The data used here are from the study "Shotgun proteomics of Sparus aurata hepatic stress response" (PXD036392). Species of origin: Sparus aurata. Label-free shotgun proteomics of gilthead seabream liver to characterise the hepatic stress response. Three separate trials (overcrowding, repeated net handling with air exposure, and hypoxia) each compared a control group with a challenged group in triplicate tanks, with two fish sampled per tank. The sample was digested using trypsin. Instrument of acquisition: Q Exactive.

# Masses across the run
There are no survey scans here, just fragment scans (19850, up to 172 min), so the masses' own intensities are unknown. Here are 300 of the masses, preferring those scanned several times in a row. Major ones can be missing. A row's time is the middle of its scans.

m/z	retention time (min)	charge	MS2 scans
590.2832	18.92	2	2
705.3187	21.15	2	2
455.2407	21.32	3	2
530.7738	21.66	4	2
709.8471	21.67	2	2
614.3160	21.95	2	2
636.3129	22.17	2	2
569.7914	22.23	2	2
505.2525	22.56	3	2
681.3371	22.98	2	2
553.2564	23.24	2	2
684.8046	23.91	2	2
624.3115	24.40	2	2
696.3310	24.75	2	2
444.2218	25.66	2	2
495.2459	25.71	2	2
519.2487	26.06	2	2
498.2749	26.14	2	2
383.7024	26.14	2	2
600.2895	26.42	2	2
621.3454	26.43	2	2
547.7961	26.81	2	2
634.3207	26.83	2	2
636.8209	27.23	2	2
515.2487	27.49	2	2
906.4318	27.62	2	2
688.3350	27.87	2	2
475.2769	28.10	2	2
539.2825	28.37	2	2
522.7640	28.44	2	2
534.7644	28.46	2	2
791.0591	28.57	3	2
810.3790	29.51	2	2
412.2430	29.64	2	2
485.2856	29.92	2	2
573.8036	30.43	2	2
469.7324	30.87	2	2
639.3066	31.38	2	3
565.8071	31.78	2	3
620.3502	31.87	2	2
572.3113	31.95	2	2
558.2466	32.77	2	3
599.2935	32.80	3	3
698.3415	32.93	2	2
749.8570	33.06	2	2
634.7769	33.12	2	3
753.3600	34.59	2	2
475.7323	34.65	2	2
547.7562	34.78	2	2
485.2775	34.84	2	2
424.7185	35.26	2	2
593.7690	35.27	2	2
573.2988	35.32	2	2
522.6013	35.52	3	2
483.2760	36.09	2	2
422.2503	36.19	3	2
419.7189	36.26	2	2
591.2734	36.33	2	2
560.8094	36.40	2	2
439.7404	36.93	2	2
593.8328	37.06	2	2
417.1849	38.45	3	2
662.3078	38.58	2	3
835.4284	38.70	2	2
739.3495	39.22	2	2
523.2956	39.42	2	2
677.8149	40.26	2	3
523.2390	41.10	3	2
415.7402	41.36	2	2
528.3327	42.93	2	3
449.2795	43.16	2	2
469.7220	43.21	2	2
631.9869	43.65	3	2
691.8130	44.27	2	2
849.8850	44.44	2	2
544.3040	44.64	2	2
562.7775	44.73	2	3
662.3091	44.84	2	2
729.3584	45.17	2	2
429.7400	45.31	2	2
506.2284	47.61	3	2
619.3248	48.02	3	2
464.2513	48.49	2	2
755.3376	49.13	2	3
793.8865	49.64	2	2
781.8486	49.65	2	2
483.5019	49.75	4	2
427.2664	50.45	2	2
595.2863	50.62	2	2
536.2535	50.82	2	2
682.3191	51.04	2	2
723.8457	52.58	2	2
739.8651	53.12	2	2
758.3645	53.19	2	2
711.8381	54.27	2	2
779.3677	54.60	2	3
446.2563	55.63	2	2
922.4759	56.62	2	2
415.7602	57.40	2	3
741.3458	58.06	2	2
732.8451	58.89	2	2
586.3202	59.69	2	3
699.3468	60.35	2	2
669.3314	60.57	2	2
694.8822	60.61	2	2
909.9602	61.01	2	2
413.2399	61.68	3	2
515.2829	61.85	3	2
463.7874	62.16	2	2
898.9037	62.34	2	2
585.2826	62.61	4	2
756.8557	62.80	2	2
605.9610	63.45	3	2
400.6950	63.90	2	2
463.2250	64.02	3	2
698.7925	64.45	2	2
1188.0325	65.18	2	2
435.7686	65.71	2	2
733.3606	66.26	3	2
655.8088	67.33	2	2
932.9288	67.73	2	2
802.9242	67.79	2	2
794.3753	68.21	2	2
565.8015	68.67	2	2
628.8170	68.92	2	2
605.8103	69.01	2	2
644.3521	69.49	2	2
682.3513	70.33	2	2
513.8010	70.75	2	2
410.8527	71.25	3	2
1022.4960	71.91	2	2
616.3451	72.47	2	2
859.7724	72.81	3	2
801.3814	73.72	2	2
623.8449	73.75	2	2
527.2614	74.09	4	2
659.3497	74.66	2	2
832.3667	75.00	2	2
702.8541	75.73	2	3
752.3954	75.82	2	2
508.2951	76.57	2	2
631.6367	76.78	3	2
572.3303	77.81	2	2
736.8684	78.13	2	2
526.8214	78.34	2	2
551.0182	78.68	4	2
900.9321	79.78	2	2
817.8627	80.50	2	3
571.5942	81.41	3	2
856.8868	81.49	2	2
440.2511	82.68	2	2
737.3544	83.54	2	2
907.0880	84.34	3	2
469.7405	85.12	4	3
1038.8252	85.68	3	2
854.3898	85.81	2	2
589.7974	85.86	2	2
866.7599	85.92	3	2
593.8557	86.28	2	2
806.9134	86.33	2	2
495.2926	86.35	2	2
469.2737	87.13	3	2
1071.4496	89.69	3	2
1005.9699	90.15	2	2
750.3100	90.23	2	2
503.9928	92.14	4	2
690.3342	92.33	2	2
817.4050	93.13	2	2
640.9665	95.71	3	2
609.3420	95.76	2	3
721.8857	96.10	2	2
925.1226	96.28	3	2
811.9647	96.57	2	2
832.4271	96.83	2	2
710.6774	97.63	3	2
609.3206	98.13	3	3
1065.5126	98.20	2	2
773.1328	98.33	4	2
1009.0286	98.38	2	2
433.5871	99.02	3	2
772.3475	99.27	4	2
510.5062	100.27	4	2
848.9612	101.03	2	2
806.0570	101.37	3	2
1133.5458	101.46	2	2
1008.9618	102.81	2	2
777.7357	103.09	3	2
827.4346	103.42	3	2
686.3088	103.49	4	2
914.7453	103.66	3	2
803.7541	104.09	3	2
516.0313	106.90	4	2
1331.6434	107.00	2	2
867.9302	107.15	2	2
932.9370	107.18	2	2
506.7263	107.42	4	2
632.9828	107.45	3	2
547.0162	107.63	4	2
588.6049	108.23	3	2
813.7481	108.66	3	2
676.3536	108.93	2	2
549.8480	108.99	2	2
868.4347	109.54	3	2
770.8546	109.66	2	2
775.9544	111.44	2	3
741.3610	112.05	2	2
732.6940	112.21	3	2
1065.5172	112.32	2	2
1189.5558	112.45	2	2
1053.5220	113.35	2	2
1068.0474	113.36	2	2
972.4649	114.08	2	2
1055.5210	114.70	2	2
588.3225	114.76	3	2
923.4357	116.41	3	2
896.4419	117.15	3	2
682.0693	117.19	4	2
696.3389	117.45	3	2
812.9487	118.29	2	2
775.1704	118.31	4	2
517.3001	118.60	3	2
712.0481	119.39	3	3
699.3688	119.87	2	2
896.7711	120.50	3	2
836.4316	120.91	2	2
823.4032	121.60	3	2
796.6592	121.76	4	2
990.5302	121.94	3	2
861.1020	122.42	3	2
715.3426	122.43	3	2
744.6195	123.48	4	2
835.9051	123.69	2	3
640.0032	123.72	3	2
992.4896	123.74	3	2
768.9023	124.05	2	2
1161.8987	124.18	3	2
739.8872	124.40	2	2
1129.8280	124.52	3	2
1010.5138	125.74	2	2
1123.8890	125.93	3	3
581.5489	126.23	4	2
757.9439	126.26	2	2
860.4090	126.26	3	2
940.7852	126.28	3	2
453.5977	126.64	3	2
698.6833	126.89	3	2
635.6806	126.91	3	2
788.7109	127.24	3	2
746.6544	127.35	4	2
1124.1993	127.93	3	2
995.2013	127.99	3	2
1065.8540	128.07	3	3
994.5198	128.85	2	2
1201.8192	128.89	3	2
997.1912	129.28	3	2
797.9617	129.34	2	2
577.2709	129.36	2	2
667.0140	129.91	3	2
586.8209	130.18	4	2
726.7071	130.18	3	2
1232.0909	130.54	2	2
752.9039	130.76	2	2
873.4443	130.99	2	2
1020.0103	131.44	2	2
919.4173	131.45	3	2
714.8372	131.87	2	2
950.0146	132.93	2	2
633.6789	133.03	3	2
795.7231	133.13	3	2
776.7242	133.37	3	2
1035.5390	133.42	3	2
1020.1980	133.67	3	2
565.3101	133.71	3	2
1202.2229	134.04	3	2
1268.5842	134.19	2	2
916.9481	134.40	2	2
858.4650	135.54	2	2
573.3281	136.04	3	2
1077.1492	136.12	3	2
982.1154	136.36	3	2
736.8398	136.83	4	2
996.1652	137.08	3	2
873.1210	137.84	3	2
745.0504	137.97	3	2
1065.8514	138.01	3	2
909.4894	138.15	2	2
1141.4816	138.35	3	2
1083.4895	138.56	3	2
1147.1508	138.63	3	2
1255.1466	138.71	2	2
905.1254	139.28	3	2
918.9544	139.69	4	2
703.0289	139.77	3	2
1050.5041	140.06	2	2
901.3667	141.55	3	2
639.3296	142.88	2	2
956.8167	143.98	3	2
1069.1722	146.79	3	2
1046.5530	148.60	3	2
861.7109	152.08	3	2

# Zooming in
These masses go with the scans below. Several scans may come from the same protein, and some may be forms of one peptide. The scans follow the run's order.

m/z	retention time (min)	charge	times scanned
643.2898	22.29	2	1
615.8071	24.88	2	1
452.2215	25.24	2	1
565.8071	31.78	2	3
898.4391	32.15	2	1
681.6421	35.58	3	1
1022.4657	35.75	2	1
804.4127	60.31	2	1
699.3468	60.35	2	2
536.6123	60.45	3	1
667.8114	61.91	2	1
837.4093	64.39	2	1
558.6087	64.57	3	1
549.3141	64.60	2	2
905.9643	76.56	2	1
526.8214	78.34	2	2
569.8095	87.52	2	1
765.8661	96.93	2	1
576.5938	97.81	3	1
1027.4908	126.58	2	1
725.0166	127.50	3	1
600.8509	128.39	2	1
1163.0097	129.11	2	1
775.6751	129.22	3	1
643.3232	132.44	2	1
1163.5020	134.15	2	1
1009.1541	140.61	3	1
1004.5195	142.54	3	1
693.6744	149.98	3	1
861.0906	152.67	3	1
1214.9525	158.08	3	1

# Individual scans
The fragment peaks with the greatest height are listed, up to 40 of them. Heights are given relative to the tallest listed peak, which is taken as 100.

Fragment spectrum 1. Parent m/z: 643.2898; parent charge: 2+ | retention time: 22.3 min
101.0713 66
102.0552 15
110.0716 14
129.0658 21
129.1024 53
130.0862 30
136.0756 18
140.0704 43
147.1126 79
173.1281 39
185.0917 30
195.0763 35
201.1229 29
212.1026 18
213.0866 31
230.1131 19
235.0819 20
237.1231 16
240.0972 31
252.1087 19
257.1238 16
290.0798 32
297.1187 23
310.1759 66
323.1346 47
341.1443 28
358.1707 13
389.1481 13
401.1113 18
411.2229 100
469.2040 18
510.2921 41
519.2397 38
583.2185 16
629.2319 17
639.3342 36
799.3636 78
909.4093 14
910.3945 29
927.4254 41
Top hit: ETQQC(+57.02)EVTYK
Probability correct: 99%
Source protein: Queuosine 5'-phosphate N-glycosylase/hydrolase (QNG1, A0A671V6G0)
Peak labels:
147.1126	y1
310.1759	y2
411.2229	y3
510.2921	y4
639.3342	y5
799.3636	y6
927.4254	y7
129.1024	y1-H2O
130.0862	y1-NH3
909.4093	y7-H2O
910.3945	y7-NH3
519.2397	y8-H2O++
213.0866	b2-H2O
341.1443	b3-H2O
469.2040	b4-H2O
629.2319	b5-H2O
102.0552	a1
173.1281	VT-CO internal
201.1229	VT internal
212.1026	TQ-H2O internal
230.1131	TQ internal
257.1238	QQ internal
290.0798	C(+57.02)E internal
358.1707	TQQ internal
389.1481	C(+57.02)EV internal
101.0713	immonium Q
136.0756	immonium Y

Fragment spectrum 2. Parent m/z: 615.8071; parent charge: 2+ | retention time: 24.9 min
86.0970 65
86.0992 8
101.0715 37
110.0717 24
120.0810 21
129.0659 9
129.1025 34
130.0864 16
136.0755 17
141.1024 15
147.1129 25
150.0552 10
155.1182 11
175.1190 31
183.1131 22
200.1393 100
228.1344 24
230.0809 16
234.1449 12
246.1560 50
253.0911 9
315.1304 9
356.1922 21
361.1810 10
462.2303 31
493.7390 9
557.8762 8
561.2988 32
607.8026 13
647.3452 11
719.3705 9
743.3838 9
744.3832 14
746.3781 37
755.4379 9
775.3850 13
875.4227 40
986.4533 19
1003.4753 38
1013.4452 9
Top hit: NLQEGQVTDAR
Probability correct: 99%
Source protein: CCR4-NOT transcription complex subunit 9 (CNOT9, A0A671U5S4)
Peak labels:
175.1190	y1
246.1560	y2
361.1810	y3
462.2303	y4
561.2988	y5
746.3781	y7
875.4227	y8
1003.4753	y9
228.1344	b2
356.1922	b3
986.4533	y9-NH3
200.1393	a2
315.1304	QEG internal
86.0970	immonium L/I
101.0715	immonium Q

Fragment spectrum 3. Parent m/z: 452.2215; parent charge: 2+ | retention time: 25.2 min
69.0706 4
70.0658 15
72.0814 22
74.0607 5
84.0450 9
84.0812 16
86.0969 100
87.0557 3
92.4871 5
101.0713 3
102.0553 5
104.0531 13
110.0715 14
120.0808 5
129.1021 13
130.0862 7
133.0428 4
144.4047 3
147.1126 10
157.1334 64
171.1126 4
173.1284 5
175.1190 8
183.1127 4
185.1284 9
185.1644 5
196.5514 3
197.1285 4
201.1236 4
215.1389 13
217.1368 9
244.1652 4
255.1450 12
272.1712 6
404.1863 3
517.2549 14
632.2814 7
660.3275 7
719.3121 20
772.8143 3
Top hit: AISDMNPR
Probability correct: 99%
Source protein: Bactericidal permeability-increasing protein (LOC115583869, A0A671Z349)
Peak labels:
175.1190	y1
272.1712	y2
517.2549	y4
719.3121	y6
185.1284	b2
255.1450	y2-NH3
157.1334	a2
244.1652	a3
173.1284	IS-CO internal
183.1127	IS-H2O internal
201.1236	IS internal
70.0658	immonium P
86.0969	immonium L/I
87.0557	immonium N
104.0531	immonium M

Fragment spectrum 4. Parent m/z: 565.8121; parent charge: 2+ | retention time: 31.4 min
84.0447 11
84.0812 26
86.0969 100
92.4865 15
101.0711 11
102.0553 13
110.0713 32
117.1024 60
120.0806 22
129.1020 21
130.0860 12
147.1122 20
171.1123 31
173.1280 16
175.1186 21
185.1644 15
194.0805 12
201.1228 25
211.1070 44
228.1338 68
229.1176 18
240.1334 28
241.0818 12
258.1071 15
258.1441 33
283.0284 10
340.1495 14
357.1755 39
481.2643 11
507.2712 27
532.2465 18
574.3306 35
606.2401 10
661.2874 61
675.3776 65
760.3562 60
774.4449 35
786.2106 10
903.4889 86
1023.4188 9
Top hit: VQEVTGLQTR
Probability correct: 99%
Source protein: Ribosome binding protein 1b (LOC115581698, A0A671V3Q8)
Peak labels:
175.1186	y1
574.3306	y5
675.3776	y6
774.4449	y7
903.4889	y8
228.1338	b2
357.1755	b3
507.2712	y9-H2O++
211.1070	b2-NH3
340.1495	b3-NH3
173.1280	VT-CO internal
201.1228	VT internal
229.1176	EV internal
258.1071	QE internal
84.0447	immonium E-H2O
86.0969	immonium L/I
101.0711	immonium Q
102.0553	immonium E
Apparently also in the isolation window: LGSLVENNER, charge 2, m/z 565.79; its peaks: b2 171.1123, b3 258.1441, y4 532.2465, y5 661.2874, y6 760.3562

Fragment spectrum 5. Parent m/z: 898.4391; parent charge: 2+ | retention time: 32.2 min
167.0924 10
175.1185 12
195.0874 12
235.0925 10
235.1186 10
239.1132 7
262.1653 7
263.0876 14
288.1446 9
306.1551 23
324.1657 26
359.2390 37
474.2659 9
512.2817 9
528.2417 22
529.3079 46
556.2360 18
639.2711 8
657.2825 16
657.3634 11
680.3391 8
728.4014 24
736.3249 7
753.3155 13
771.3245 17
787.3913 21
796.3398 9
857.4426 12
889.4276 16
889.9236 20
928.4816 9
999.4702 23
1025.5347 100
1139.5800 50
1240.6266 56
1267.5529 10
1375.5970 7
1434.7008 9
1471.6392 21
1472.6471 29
Top hit: MMVGHTNPAEAQPGTVR
Probability correct: 90%
Source protein: Nucleoside diphosphate kinase (NME4, A0A671W9T0)
Peak labels:
175.1185	y1
529.3079	y5
657.3634	y6
728.4014	y7
857.4426	y8
928.4816	y9
1025.5347	y10
1139.5800	y11
1240.6266	y12
1434.7008	y14
263.0876	b2
556.2360	b5
657.2825	b6
771.3245	b7
1267.5529	b12
512.2817	y5-NH3
680.3391	y13-H2O++
639.2711	b6-H2O
753.3155	b7-H2O
235.0925	a2
528.2417	a5
889.4276	precursor-H2O++
889.9236	precursor-NH3++
167.0924	GH-CO internal
195.0874	GH internal
239.1132	HT internal

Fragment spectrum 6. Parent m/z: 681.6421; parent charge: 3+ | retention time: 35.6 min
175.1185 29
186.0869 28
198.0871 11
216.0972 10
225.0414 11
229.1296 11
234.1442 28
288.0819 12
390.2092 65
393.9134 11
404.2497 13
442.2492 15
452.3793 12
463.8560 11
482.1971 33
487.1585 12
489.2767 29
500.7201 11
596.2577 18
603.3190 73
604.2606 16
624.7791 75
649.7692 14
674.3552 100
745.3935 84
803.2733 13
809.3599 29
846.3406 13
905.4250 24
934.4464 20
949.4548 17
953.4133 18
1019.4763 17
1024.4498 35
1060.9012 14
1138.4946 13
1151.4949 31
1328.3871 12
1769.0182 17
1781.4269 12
Top hit: DATGHPMVSGANC(+57.02)AANVGSAR
Probability correct: 99%
Source protein: Bactericidal permeability-increasing protein (LOC115583869, A0A671Z349)
Peak labels:
175.1185	y1
390.2092	y4
489.2767	y5
603.3190	y6
674.3552	y7
745.3935	y8
905.4250	y9
1019.4763	y10
482.1971	b5
809.3599	b8
953.4133	b10
1024.4498	b11
1138.4946	b12
649.7692	b13++
229.1296	y2-NH3
186.0869	AN internal
198.0871	SGA-H2O internal
216.0972	SGA internal

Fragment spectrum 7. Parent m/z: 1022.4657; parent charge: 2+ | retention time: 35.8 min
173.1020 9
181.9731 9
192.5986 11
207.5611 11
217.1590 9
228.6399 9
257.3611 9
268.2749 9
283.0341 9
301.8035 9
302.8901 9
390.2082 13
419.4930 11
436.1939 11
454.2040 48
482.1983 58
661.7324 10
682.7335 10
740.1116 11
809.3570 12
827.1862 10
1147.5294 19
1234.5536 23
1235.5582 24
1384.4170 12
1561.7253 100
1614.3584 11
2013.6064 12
Top hit: DATGHPMVSGANC(+57.02)AANVGSAR at M+1
Probability correct: 60%
Source protein: Bactericidal permeability-increasing protein (LOC115583869, A0A671Z349), if the peptide is right
Peak labels:
390.2082	y4
1147.5294	y12
1234.5536	y13
1561.7253	y16
482.1983	b5
809.3570	b8
454.2040	a5
1235.5582	y13 isotope

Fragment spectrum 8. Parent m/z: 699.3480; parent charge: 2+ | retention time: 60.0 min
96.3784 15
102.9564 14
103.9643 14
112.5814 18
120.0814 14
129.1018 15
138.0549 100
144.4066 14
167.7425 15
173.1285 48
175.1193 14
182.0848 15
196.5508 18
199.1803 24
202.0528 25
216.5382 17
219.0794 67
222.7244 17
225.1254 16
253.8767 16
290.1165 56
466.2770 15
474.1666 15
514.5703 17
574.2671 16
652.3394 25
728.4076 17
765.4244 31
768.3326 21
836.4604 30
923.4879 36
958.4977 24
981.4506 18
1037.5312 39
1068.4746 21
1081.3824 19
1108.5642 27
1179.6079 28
Top hit: AM(+15.99)AANSALSGYGIR
Probability correct: 99%
Source protein: 15-hydroxyprostaglandin dehydrogenase [NAD(+)] (zgc:56585, A0A671YDM0)
Peak labels:
175.1193	y1
652.3394	y6
765.4244	y7
836.4604	y8
923.4879	y9
1037.5312	y10
1108.5642	y11
1179.6079	y12
219.0794	b2
290.1165	b3

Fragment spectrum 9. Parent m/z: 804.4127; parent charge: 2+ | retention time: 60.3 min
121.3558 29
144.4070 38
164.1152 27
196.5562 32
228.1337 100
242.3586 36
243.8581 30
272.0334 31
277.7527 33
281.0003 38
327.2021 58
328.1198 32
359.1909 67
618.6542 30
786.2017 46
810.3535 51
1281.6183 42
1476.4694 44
Top hit: GAVVIDC(+57.02)GINHIPDK
Probability correct: 60%
Source protein: C-1-tetrahydrofolate synthase, cytoplasmic (MTHFD1, A0A671XDP2), if the peptide is right
Peak labels:
359.1909	y3
1281.6183	y11
228.1337	b3
327.2021	b4

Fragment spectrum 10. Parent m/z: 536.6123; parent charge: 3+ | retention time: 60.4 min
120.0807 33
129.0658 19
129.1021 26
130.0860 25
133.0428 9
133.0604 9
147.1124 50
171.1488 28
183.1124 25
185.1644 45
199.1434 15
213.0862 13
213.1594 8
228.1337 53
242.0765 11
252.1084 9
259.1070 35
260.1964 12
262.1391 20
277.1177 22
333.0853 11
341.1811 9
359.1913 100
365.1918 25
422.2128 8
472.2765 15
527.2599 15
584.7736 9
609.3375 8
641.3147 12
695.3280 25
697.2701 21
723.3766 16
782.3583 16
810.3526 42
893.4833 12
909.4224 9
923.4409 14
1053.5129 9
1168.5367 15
Top hit: GAVVIDC(+57.02)GINHIPDK
Probability correct: 99%
Source protein: C-1-tetrahydrofolate synthase, cytoplasmic (MTHFD1, A0A671XDP2)
Peak labels:
147.1124	y1
262.1391	y2
359.1913	y3
472.2765	y4
609.3375	y5
723.3766	y6
893.4833	y8
1053.5129	y9
527.2599	y9++
1168.5367	y10
584.7736	y10++
641.3147	y11++
129.0658	b2
228.1337	b3
129.1021	y1-H2O
130.0860	y1-NH3
341.1811	y3-H2O
171.1488	VV-CO internal
185.1644	VI-CO internal
199.1434	VV internal
213.0862	PD internal
213.1594	VI internal
252.1084	NH internal
333.0853	DC(+57.02)G internal
365.1918	INH internal
422.2128	GINH internal
133.0428	immonium C(cam)

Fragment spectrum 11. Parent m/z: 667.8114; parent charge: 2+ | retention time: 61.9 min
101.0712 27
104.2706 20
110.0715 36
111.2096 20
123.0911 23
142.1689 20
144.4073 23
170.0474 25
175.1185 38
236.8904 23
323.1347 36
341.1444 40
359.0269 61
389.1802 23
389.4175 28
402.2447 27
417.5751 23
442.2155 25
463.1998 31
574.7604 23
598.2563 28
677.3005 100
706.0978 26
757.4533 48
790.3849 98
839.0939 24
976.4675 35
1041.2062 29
Top hit: ETQWIC(+57.02)DQVR
Probability correct: 99%
Source protein: Cystatin-B (A0A671WCT4)
Peak labels:
175.1185	y1
402.2447	y3
677.3005	y5
790.3849	y6
976.4675	y7
341.1444	b3-H2O
101.0712	immonium Q

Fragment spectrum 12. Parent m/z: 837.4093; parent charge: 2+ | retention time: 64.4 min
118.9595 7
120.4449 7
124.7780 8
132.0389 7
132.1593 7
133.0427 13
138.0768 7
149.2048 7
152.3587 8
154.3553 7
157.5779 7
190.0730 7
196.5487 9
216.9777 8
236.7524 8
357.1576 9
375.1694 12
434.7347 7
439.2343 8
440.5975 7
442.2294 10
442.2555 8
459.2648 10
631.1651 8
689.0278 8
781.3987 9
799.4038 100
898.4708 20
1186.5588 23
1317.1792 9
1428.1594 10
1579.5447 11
Top hit: ITC(+57.02)LC(+57.02)QVPQDVANR
Probability correct: 90%
Source protein: Alanine--tRNA ligase (AARS, A0A671VHR4)
Peak labels:
459.2648	y4
799.4038	y7
898.4708	y8
1186.5588	y10
375.1694	b3
781.3987	y7-H2O
357.1576	b3-H2O
133.0427	immonium C(cam)

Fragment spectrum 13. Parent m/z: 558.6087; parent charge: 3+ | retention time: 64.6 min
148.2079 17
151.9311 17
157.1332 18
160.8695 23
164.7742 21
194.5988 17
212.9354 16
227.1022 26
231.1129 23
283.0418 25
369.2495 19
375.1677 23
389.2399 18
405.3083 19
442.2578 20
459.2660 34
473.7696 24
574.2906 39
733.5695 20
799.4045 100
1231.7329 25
Same neutral mass as scan 12, at another charge and at about the same time. Shared peaks include that scan's b3, y4 and y7.
Top hit: ITC(+57.02)LC(+57.02)QVPQDVANR
Probability correct: 90%
Source protein: Alanine--tRNA ligase (AARS, A0A671VHR4)
Peak labels:
459.2660	y4
574.2906	y5
799.4045	y7
375.1677	b3

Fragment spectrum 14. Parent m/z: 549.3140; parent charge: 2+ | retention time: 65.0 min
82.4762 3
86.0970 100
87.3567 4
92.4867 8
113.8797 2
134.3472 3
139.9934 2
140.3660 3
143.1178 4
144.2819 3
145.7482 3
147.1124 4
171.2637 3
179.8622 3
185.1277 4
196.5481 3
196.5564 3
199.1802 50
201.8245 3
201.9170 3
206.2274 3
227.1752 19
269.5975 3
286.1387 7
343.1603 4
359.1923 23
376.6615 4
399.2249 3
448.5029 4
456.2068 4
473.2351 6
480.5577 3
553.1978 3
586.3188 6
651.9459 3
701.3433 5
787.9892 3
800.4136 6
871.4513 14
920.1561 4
Top hit: IIAVDINPDK
Probability correct: 99%
Source protein: Alcohol dehydrogenase 1-like (LOC115566408, A0A671WYC0)
Peak labels:
147.1124	y1
359.1923	y3
473.2351	y4
586.3188	y5
701.3433	y6
800.4136	y7
871.4513	y8
227.1752	b2
456.2068	y4-NH3
199.1802	a2
185.1277	IA internal
286.1387	AVD internal
343.1603	DIN internal
399.2249	IAVD internal
86.0970	immonium L/I

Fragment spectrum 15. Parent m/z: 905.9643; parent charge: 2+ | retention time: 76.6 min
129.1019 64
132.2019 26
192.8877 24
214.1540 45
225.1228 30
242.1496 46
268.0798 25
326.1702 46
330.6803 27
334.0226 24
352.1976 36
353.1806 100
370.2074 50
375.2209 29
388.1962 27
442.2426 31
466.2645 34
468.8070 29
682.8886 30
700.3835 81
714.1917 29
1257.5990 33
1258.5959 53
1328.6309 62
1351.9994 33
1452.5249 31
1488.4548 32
Top hit: QLQLAAENQDPEVLKD
Probability correct: 90%
Source protein: Cytochrome c oxidase assembly factor COX14 (COX14, A0A2D1CMA7)
Peak labels:
375.2209	y3
700.3835	y6
1257.5990	y11
1328.6309	y12
242.1496	b2
370.2074	b3
225.1228	b2-NH3
352.1976	b3-H2O
353.1806	b3-NH3
466.2645	b4-NH3
214.1540	a2
326.1702	PEV internal

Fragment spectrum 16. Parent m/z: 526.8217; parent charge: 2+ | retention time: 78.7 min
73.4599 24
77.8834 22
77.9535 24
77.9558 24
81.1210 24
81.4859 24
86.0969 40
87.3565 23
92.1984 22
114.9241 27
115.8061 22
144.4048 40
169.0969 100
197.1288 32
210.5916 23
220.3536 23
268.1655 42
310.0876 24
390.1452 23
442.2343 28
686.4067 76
Top hit: VPAVPESLLK
Probability correct: 90%
Source protein: Large ribosomal subunit protein uL30 (RPL7, A0A671XS97)
Peak labels:
686.4067	y6
197.1288	b2
268.1655	b3
86.0969	immonium L/I

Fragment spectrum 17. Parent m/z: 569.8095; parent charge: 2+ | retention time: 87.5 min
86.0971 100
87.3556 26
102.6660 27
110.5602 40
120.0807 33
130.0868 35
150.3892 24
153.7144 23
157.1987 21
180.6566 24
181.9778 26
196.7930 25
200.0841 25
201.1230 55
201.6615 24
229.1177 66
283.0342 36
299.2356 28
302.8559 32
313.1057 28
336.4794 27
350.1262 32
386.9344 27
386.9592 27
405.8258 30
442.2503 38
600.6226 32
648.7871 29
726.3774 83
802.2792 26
Top hit: DILAPPDLER
Probability correct: 60%
Source protein: Pyridine nucleotide-disulfide oxidoreductase domain-containing protein 2 (pyroxd2, A0A671VYA8), if the peptide is right
Peak labels:
726.3774	y6
229.1177	b2
201.1230	a2
86.0971	immonium L/I

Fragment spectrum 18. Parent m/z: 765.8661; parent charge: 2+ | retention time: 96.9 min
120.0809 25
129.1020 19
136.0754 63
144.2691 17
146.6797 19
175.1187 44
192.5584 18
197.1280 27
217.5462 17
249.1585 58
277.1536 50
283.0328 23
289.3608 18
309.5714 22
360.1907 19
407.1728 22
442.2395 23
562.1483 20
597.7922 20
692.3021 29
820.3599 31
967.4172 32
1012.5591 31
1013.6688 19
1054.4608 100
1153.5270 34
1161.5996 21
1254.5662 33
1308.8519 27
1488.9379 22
Top hit: LYTVSFQEIC(+57.02)DR
Probability correct: 99%
Source protein: Pseudouridine-5'-phosphatase (PUDP, A0A671YEZ5)
Peak labels:
175.1187	y1
692.3021	y5
820.3599	y6
1054.4608	y8
1153.5270	y9
1254.5662	y10
277.1536	b2
360.1907	b3-H2O
249.1585	a2
120.0809	immonium F
136.0754	immonium Y

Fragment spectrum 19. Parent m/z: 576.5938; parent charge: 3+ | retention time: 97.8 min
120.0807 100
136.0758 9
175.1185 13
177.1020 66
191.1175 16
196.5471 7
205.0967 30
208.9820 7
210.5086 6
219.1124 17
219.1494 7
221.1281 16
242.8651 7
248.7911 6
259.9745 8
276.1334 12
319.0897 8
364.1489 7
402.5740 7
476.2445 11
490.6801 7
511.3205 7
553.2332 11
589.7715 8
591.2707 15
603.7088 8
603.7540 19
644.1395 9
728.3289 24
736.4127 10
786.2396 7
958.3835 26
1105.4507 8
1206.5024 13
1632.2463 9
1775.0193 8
Top hit: GFAFVTFDDHDSVDR
Probability correct: 99%
Source protein: Heterogeneous nuclear ribonucleoprotein A1b (HNRNPA1L2, A0A671X7L2)
Peak labels:
175.1185	y1
476.2445	y4
591.2707	y5
728.3289	y6
958.3835	y8
1105.4507	y9
553.2332	y9++
1206.5024	y10
603.7540	y10++
205.0967	b2
276.1334	b3
177.1020	a2
191.1175	FA-CO internal
219.1124	FA internal
364.1489	TFD internal
120.0807	immonium F

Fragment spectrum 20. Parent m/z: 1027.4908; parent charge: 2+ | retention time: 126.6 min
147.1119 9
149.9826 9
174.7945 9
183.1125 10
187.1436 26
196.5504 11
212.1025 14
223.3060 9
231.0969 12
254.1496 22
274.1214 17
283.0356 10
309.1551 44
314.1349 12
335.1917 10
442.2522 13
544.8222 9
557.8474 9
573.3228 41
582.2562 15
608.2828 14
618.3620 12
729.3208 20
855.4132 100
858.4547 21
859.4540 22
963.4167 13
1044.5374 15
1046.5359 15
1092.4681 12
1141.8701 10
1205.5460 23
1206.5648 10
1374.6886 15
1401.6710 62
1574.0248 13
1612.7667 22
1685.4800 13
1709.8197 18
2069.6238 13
Top hit: IC(+57.02)APPNPVLEAYFC(+57.02)STSK
Probability correct: 99%
Source protein: Ceramide synthase 2a (CERS2, A0A671UH42)
Peak labels:
147.1119	y1
335.1917	y3
582.2562	y5
729.3208	y6
963.4167	y8
1092.4681	y9
1205.5460	y10
1401.6710	y12
1612.7667	y14
1709.8197	y15
855.4132	y15++
274.1214	b2
212.1025	PN internal
309.1551	PPN internal
618.3620	PPNPVL internal

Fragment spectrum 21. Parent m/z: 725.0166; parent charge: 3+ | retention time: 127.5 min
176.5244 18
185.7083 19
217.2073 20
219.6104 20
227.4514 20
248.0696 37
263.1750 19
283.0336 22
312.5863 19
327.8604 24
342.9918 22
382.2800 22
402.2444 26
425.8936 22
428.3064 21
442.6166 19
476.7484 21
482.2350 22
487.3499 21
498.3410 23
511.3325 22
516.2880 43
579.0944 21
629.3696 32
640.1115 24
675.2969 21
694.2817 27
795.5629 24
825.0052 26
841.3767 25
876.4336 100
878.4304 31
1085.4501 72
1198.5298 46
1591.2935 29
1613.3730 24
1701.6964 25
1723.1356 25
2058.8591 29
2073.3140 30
Top hit: ASSFPHDVEDLVSC(+57.02)LNVRQ
Probability correct: 90%
Source protein: Alpha-2-macroglobulin domain-containing protein (LOC115568597, A0A671V1M2)
Peak labels:
402.2444	y3
516.2880	y4
629.3696	y5
876.4336	y7
841.3767	b8
1085.4501	b10
1198.5298	b11

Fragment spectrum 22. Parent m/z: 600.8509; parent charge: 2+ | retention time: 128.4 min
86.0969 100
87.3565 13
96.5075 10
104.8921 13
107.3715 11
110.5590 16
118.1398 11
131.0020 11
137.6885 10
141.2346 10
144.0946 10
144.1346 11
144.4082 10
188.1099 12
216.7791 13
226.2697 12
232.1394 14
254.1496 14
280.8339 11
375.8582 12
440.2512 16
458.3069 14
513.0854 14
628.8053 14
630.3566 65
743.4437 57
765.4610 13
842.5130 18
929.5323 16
Top hit: ASLSVLGDILGR
Probability correct: 99%
Source protein: Alpha-2-macroglobulin domain-containing protein (LOC115568597, A0A671V1M2)
Peak labels:
232.1394	y2
458.3069	y4
630.3566	y6
743.4437	y7
842.5130	y8
929.5323	y9
254.1496	b3-H2O
440.2512	b5-H2O
86.0969	immonium L/I

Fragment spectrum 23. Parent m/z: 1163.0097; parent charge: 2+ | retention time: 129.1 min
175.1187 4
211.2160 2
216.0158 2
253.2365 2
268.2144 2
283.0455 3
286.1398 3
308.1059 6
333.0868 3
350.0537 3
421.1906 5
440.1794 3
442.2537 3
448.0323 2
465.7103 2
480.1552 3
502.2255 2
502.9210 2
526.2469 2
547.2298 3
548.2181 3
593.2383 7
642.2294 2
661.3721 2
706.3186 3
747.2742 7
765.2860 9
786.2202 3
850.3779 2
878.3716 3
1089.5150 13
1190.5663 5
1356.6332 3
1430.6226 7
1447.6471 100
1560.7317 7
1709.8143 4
Top hit: GDLGDC(+57.02)FIPC(+57.02)TPNGC(+57.02)MELIR
Probability correct: 90%
Source protein: C-1-tetrahydrofolate synthase, cytoplasmic (MTHFD1, A0A671XDP2)
Peak labels:
175.1187	y1
661.3721	y5
1089.5150	y9
1190.5663	y10
1447.6471	y12
1560.7317	y13
286.1398	b3
765.2860	b7
878.3716	b8
1430.6226	y12-NH3
440.1794	b5-H2O
747.2742	b7-H2O
850.3779	a8
308.1059	C(+57.02)F internal
333.0868	GDC(+57.02) internal
421.1906	C(+57.02)FI internal
480.1552	GDC(+57.02)F internal

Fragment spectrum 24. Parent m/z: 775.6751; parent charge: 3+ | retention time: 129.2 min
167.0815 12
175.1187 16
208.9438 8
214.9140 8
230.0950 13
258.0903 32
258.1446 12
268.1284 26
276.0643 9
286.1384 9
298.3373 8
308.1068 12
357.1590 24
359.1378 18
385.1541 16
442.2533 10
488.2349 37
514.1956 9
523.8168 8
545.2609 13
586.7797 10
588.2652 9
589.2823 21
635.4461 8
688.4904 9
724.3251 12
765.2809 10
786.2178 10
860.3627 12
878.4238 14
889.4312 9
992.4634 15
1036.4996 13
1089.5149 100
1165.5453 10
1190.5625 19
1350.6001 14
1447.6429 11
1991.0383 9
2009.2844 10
Same neutral mass as scan 23, in a different charge state and at about the same time. The peaks in common include that scan's b3, b7, y1, y9, y10 and y12.
Top hit: GDLGDC(+57.02)FIPC(+57.02)TPNGC(+57.02)MELIR
Probability correct: 90%
Source protein: C-1-tetrahydrofolate synthase, cytoplasmic (MTHFD1, A0A671XDP2)
Peak labels:
175.1187	y1
878.4238	y7
992.4634	y8
1089.5149	y9
545.2609	y9++
1190.5625	y10
1350.6001	y11
1447.6429	y12
724.3251	y12++
286.1384	b3
765.2809	b7
586.7797	y10-H2O++
268.1284	b3-H2O
860.3627	b8-H2O
258.1446	a3
230.0950	PC(+57.02)-CO internal
258.0903	PC(+57.02) internal
276.0643	DC(+57.02) internal
308.1068	C(+57.02)F internal
359.1378	PC(+57.02)T internal

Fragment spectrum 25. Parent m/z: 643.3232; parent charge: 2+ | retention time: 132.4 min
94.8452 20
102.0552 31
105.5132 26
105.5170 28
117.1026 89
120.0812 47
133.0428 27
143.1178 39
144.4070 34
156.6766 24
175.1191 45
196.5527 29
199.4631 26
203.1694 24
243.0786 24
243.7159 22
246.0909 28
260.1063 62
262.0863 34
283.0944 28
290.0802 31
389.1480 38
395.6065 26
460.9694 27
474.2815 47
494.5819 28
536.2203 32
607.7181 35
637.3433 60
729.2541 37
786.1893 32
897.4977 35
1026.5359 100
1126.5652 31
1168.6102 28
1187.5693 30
Top hit: VC(+57.02)EFLYWIR
Probability correct: 99%
Source protein: trypsin (LOC115566653, A0A671WJE9)
Peak labels:
175.1191	y1
474.2815	y3
637.3433	y4
897.4977	y6
1026.5359	y7
260.1063	b2
389.1480	b3
536.2203	b4
102.0552	immonium E
120.0812	immonium F
133.0428	immonium C(cam)

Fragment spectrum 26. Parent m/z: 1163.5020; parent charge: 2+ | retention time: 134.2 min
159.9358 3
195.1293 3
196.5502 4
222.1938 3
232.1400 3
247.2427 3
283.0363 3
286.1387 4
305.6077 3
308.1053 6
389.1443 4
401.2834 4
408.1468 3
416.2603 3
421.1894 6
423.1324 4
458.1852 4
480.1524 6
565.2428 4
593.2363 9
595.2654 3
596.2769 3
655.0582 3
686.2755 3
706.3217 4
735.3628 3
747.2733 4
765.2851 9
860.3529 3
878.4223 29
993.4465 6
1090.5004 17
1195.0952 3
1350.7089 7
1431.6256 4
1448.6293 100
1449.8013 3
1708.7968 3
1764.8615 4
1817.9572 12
Against scan 23, this peptide measures about 0.98 Da heavier. The peaks in common include that scan's b3 and b7. Moved by the same mass: scan 23's y9 to 1090.5004, y12 to 1448.6293.
Top hit: GDLGDC(+57.02)FIPC(+57.02)TPN(+0.98)GC(+57.02)MELIR
Probability correct: 99%
Source protein: C-1-tetrahydrofolate synthase, cytoplasmic (MTHFD1, A0A671XDP2)
Peak labels:
401.2834	y3
878.4223	y7
993.4465	y8
1090.5004	y9
596.2769	y10++
1448.6293	y12
286.1387	b3
458.1852	b5
765.2851	b7
747.2733	b7-H2O
860.3529	b8-H2O
308.1053	C(+57.02)F internal
421.1894	C(+57.02)FI internal
423.1324	DC(+57.02)F internal
480.1524	GDC(+57.02)F internal

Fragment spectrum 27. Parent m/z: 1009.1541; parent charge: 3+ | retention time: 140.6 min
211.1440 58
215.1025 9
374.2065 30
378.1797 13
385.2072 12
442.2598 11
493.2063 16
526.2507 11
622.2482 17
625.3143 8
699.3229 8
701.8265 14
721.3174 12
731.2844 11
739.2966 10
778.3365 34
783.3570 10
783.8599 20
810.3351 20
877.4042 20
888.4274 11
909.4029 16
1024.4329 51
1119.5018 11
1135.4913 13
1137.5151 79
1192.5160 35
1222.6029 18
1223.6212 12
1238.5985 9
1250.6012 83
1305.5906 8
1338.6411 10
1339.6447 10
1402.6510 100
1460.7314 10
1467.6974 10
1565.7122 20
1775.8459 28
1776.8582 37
Top hit: GVHPC(+57.02)MGAVDLIPIYPLGEEVGVEDC(+57.02)AK
Probability correct: 99%
Source protein: Formiminotransferase cyclodeaminase N-terminal like 1 (ftcdnl1, A0A671V7N3)
Peak labels:
378.1797	y3
493.2063	y4
622.2482	y5
721.3174	y6
778.3365	y7
877.4042	y8
1135.4913	y10
1192.5160	y11
1305.5906	y12
1402.6510	y13
701.8265	y13++
1565.7122	y14
783.3570	y14++
1775.8459	y16
888.4274	y16++
739.2966	b7
810.3351	b8
909.4029	b9
1024.4329	b10
1137.5151	b11
1250.6012	b12
1460.7314	b14
1119.5018	b11-H2O
1222.6029	a12
211.1440	IP internal
215.1025	VD internal
374.2065	PIY internal
385.2072	EVGV internal
526.2507	PLGEE internal
625.3143	PLGEEV internal
1776.8582	y16 isotope

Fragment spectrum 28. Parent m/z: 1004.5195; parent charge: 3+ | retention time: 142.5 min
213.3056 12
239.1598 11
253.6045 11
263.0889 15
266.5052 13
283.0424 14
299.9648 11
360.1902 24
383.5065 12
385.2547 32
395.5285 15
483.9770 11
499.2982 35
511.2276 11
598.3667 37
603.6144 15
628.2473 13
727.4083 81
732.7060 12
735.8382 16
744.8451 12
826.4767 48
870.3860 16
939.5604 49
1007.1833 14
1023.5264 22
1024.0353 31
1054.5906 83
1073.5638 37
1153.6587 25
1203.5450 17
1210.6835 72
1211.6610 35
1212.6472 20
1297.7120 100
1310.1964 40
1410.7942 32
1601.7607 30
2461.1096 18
Top hit: EGVYITEHLC(+57.02)QTGLLSGVDLVEVNPLR
Probability correct: 90%
Source protein: Arginase (ARG1, A0A671WQ21)
Peak labels:
385.2547	y3
499.2982	y4
598.3667	y5
727.4083	y6
826.4767	y7
939.5604	y8
1054.5906	y9
1153.6587	y10
1210.6835	y11
1297.7120	y12
1410.7942	y13
744.8451	b13++
1601.7607	b14
735.8382	b13-H2O++

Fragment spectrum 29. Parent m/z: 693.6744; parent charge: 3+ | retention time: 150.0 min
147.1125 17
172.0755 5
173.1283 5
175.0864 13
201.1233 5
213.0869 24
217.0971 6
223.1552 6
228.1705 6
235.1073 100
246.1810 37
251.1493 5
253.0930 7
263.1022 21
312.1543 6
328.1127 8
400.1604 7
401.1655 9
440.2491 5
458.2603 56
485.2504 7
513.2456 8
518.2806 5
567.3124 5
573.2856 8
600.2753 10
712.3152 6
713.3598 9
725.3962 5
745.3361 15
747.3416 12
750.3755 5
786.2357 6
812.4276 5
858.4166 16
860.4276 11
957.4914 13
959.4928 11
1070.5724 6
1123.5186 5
Top hit: DFFSLFDHIVLGDDPDVK
Probability correct: 99%
Source protein: Pseudouridine-5'-phosphatase (PUDP, A0A671YEZ5)
Peak labels:
147.1125	y1
246.1810	y2
458.2603	y4
573.2856	y5
745.3361	y7
858.4166	y8
957.4914	y9
1070.5724	y10
263.1022	b2
228.1705	y2-H2O
440.2491	y4-H2O
235.1073	a2
173.1283	SL-CO internal
201.1233	SL internal
213.0869	DP internal
223.1552	HI-CO internal
251.1493	HI internal
253.0930	DH internal
312.1543	PDV internal
328.1127	DDP internal
400.1604	FDH internal
401.1655	LGDD internal
513.2456	LFDH internal

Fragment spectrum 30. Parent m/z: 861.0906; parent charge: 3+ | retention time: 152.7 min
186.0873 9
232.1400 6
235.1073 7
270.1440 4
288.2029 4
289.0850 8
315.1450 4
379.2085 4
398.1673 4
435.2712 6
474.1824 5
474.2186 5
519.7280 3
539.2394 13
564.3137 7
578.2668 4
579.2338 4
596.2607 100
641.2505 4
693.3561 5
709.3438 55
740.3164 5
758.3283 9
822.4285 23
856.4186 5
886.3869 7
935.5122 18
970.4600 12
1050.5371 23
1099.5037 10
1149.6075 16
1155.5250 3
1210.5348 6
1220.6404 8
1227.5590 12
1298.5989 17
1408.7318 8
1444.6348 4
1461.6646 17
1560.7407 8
Top hit: GQTEQDVQSTVSTAVDLLLGC(+57.02)FGR
Probability correct: 99%
Source protein: Arginase (ARG1, A0A671WQ21)
Peak labels:
232.1400	y2
379.2085	y3
539.2394	y4
596.2607	y5
709.3438	y6
822.4285	y7
935.5122	y8
1050.5371	y9
1149.6075	y10
1220.6404	y11
1408.7318	y13
186.0873	b2
758.3283	b7
886.3869	b8
579.2338	y5-NH3
398.1673	b4-H2O
641.2505	b6-H2O
740.3164	b7-H2O
1155.5250	b11-H2O
474.1824	TEQD internal

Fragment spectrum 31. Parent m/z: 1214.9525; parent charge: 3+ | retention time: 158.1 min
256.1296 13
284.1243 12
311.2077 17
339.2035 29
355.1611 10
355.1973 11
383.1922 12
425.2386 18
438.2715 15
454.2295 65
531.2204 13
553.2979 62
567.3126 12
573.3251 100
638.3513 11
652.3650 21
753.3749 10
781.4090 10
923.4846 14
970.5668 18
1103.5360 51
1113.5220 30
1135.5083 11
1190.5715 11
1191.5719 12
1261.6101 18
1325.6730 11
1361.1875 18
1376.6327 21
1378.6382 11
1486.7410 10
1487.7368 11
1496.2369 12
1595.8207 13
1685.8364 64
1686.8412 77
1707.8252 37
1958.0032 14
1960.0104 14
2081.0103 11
Top hit: VDPAAVVEAAAEEVLVTATVPLVDASPGNFDPEVTK + a sodium ion in place of a proton (+21.982 Da) (site open)
Probability correct: 40%
Source protein: Ribosome binding protein 1b (LOC115581698, A0A671V3Q8), if the peptide is right
Peak labels:
573.3251	y5
1103.5360	y10
1190.5715	y11
1261.6101	y12
1376.6327	y13
1685.8364	y16
1496.2369	y29++
383.1922	b4
454.2295	b5
553.2979	b6
652.3650	b7
781.4090	b8
923.4846	b10
1486.7410	b15
1686.8412	b17
1958.0032	b20
1487.7368	y29-NH3++
355.1973	a4
256.1296	ASP internal
284.1243	DPA internal
339.2035	PAAV internal
355.1611	DPAA internal
425.2386	PLVD internal
438.2715	PAAVV internal
531.2204	PGNFD internal
567.3126	PAAVVE internal
1191.5719	y11 isotope

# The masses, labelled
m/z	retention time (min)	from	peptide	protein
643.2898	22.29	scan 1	ETQQC(+57.02)EVTYK	QNG1
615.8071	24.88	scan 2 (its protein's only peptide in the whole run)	NLQEGQVTDAR	CNOT9 (rests on one peptide)
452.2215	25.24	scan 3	AISDMNPR	Bactericidal permeability-increasing protein (A0A671Z349)
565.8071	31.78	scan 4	VQEVTGLQTR	Ribosome binding protein 1b (A0A671V3Q8)
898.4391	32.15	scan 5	MMVGHTNPAEAQPGTVR	NME4
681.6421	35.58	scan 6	DATGHPMVSGANC(+57.02)AANVGSAR	Bactericidal permeability-increasing protein (A0A671Z349)
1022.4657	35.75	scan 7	DATGHPMVSGANC(+57.02)AANVGSAR at M+1 (uncertain)	Bactericidal permeability-increasing protein (A0A671Z349), if the peptide is right
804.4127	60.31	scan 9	GAVVIDC(+57.02)GINHIPDK (uncertain)	MTHFD1, if the peptide is right
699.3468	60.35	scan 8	AM(+15.99)AANSALSGYGIR	15-hydroxyprostaglandin dehydrogenase [NAD(+)] (A0A671YDM0)
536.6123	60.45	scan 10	GAVVIDC(+57.02)GINHIPDK	MTHFD1
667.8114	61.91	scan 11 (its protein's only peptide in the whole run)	ETQWIC(+57.02)DQVR	Cystatin-B (A0A671WCT4) (rests on one peptide)
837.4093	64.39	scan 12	ITC(+57.02)LC(+57.02)QVPQDVANR	AARS
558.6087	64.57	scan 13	ITC(+57.02)LC(+57.02)QVPQDVANR	AARS
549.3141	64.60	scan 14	IIAVDINPDK	Alcohol dehydrogenase 1-like (A0A671WYC0)
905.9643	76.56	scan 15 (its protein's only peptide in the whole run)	QLQLAAENQDPEVLKD	COX14 (rests on one peptide)
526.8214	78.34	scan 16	VPAVPESLLK	RPL7
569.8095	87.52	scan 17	DILAPPDLER (uncertain)	pyroxd2, if the peptide is right
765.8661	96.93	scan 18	LYTVSFQEIC(+57.02)DR	PUDP
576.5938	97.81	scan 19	GFAFVTFDDHDSVDR	HNRNPA1L2
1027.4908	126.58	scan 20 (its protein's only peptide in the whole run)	IC(+57.02)APPNPVLEAYFC(+57.02)STSK	CERS2 (rests on one peptide)
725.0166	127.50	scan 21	ASSFPHDVEDLVSC(+57.02)LNVRQ	Alpha-2-macroglobulin domain-containing protein (A0A671V1M2)
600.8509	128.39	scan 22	ASLSVLGDILGR	Alpha-2-macroglobulin domain-containing protein (A0A671V1M2)
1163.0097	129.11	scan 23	GDLGDC(+57.02)FIPC(+57.02)TPNGC(+57.02)MELIR	MTHFD1
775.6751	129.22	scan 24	GDLGDC(+57.02)FIPC(+57.02)TPNGC(+57.02)MELIR	MTHFD1
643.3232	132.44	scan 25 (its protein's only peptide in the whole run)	VC(+57.02)EFLYWIR	trypsin (A0A671WJE9) (rests on one peptide)
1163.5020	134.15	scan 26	GDLGDC(+57.02)FIPC(+57.02)TPN(+0.98)GC(+57.02)MELIR	MTHFD1
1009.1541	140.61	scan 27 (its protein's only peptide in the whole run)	GVHPC(+57.02)MGAVDLIPIYPLGEEVGVEDC(+57.02)AK	ftcdnl1 (rests on one peptide)
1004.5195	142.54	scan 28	EGVYITEHLC(+57.02)QTGLLSGVDLVEVNPLR	ARG1
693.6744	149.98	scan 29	DFFSLFDHIVLGDDPDVK	PUDP
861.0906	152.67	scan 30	GQTEQDVQSTVSTAVDLLLGC(+57.02)FGR	ARG1
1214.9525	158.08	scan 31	VDPAAVVEAAAEEVLVTATVPLVDASPGNFDPEVTK and a sodium ion in place of a proton (+21.982 Da), position not fixed by the fragments (only a guess)	Ribosome binding protein 1b (A0A671V3Q8), if the peptide is right

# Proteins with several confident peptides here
- Scans 3 and 6: 2 peptides of Bactericidal permeability-increasing protein (LOC115583869, A0A671Z349). These scans cover residues 140-160 and 197-204 of its 471 residues. Scan 7 may belong here too.
- Scans 10, 23, 24 and 26: 2 peptides of C-1-tetrahydrofolate synthase, cytoplasmic (MTHFD1, A0A671XDP2). These scans cover residues 137-156 and 229-243 of its 934 residues. Scan 9 may belong here too.
- Scans 18 and 29: 2 peptides of Pseudouridine-5'-phosphatase (PUDP, A0A671YEZ5). These scans cover residues 28-39 and 132-149 of its 231 residues.
- Scans 21 and 22: 2 peptides of Alpha-2-macroglobulin domain-containing protein (LOC115568597, A0A671V1M2). These scans cover residues 574-592 and 885-896 of its 1386 residues.
- Scans 28 and 30: 2 peptides of Arginase (ARG1, A0A671WQ21). These scans cover residues 277-327 of its 348 residues.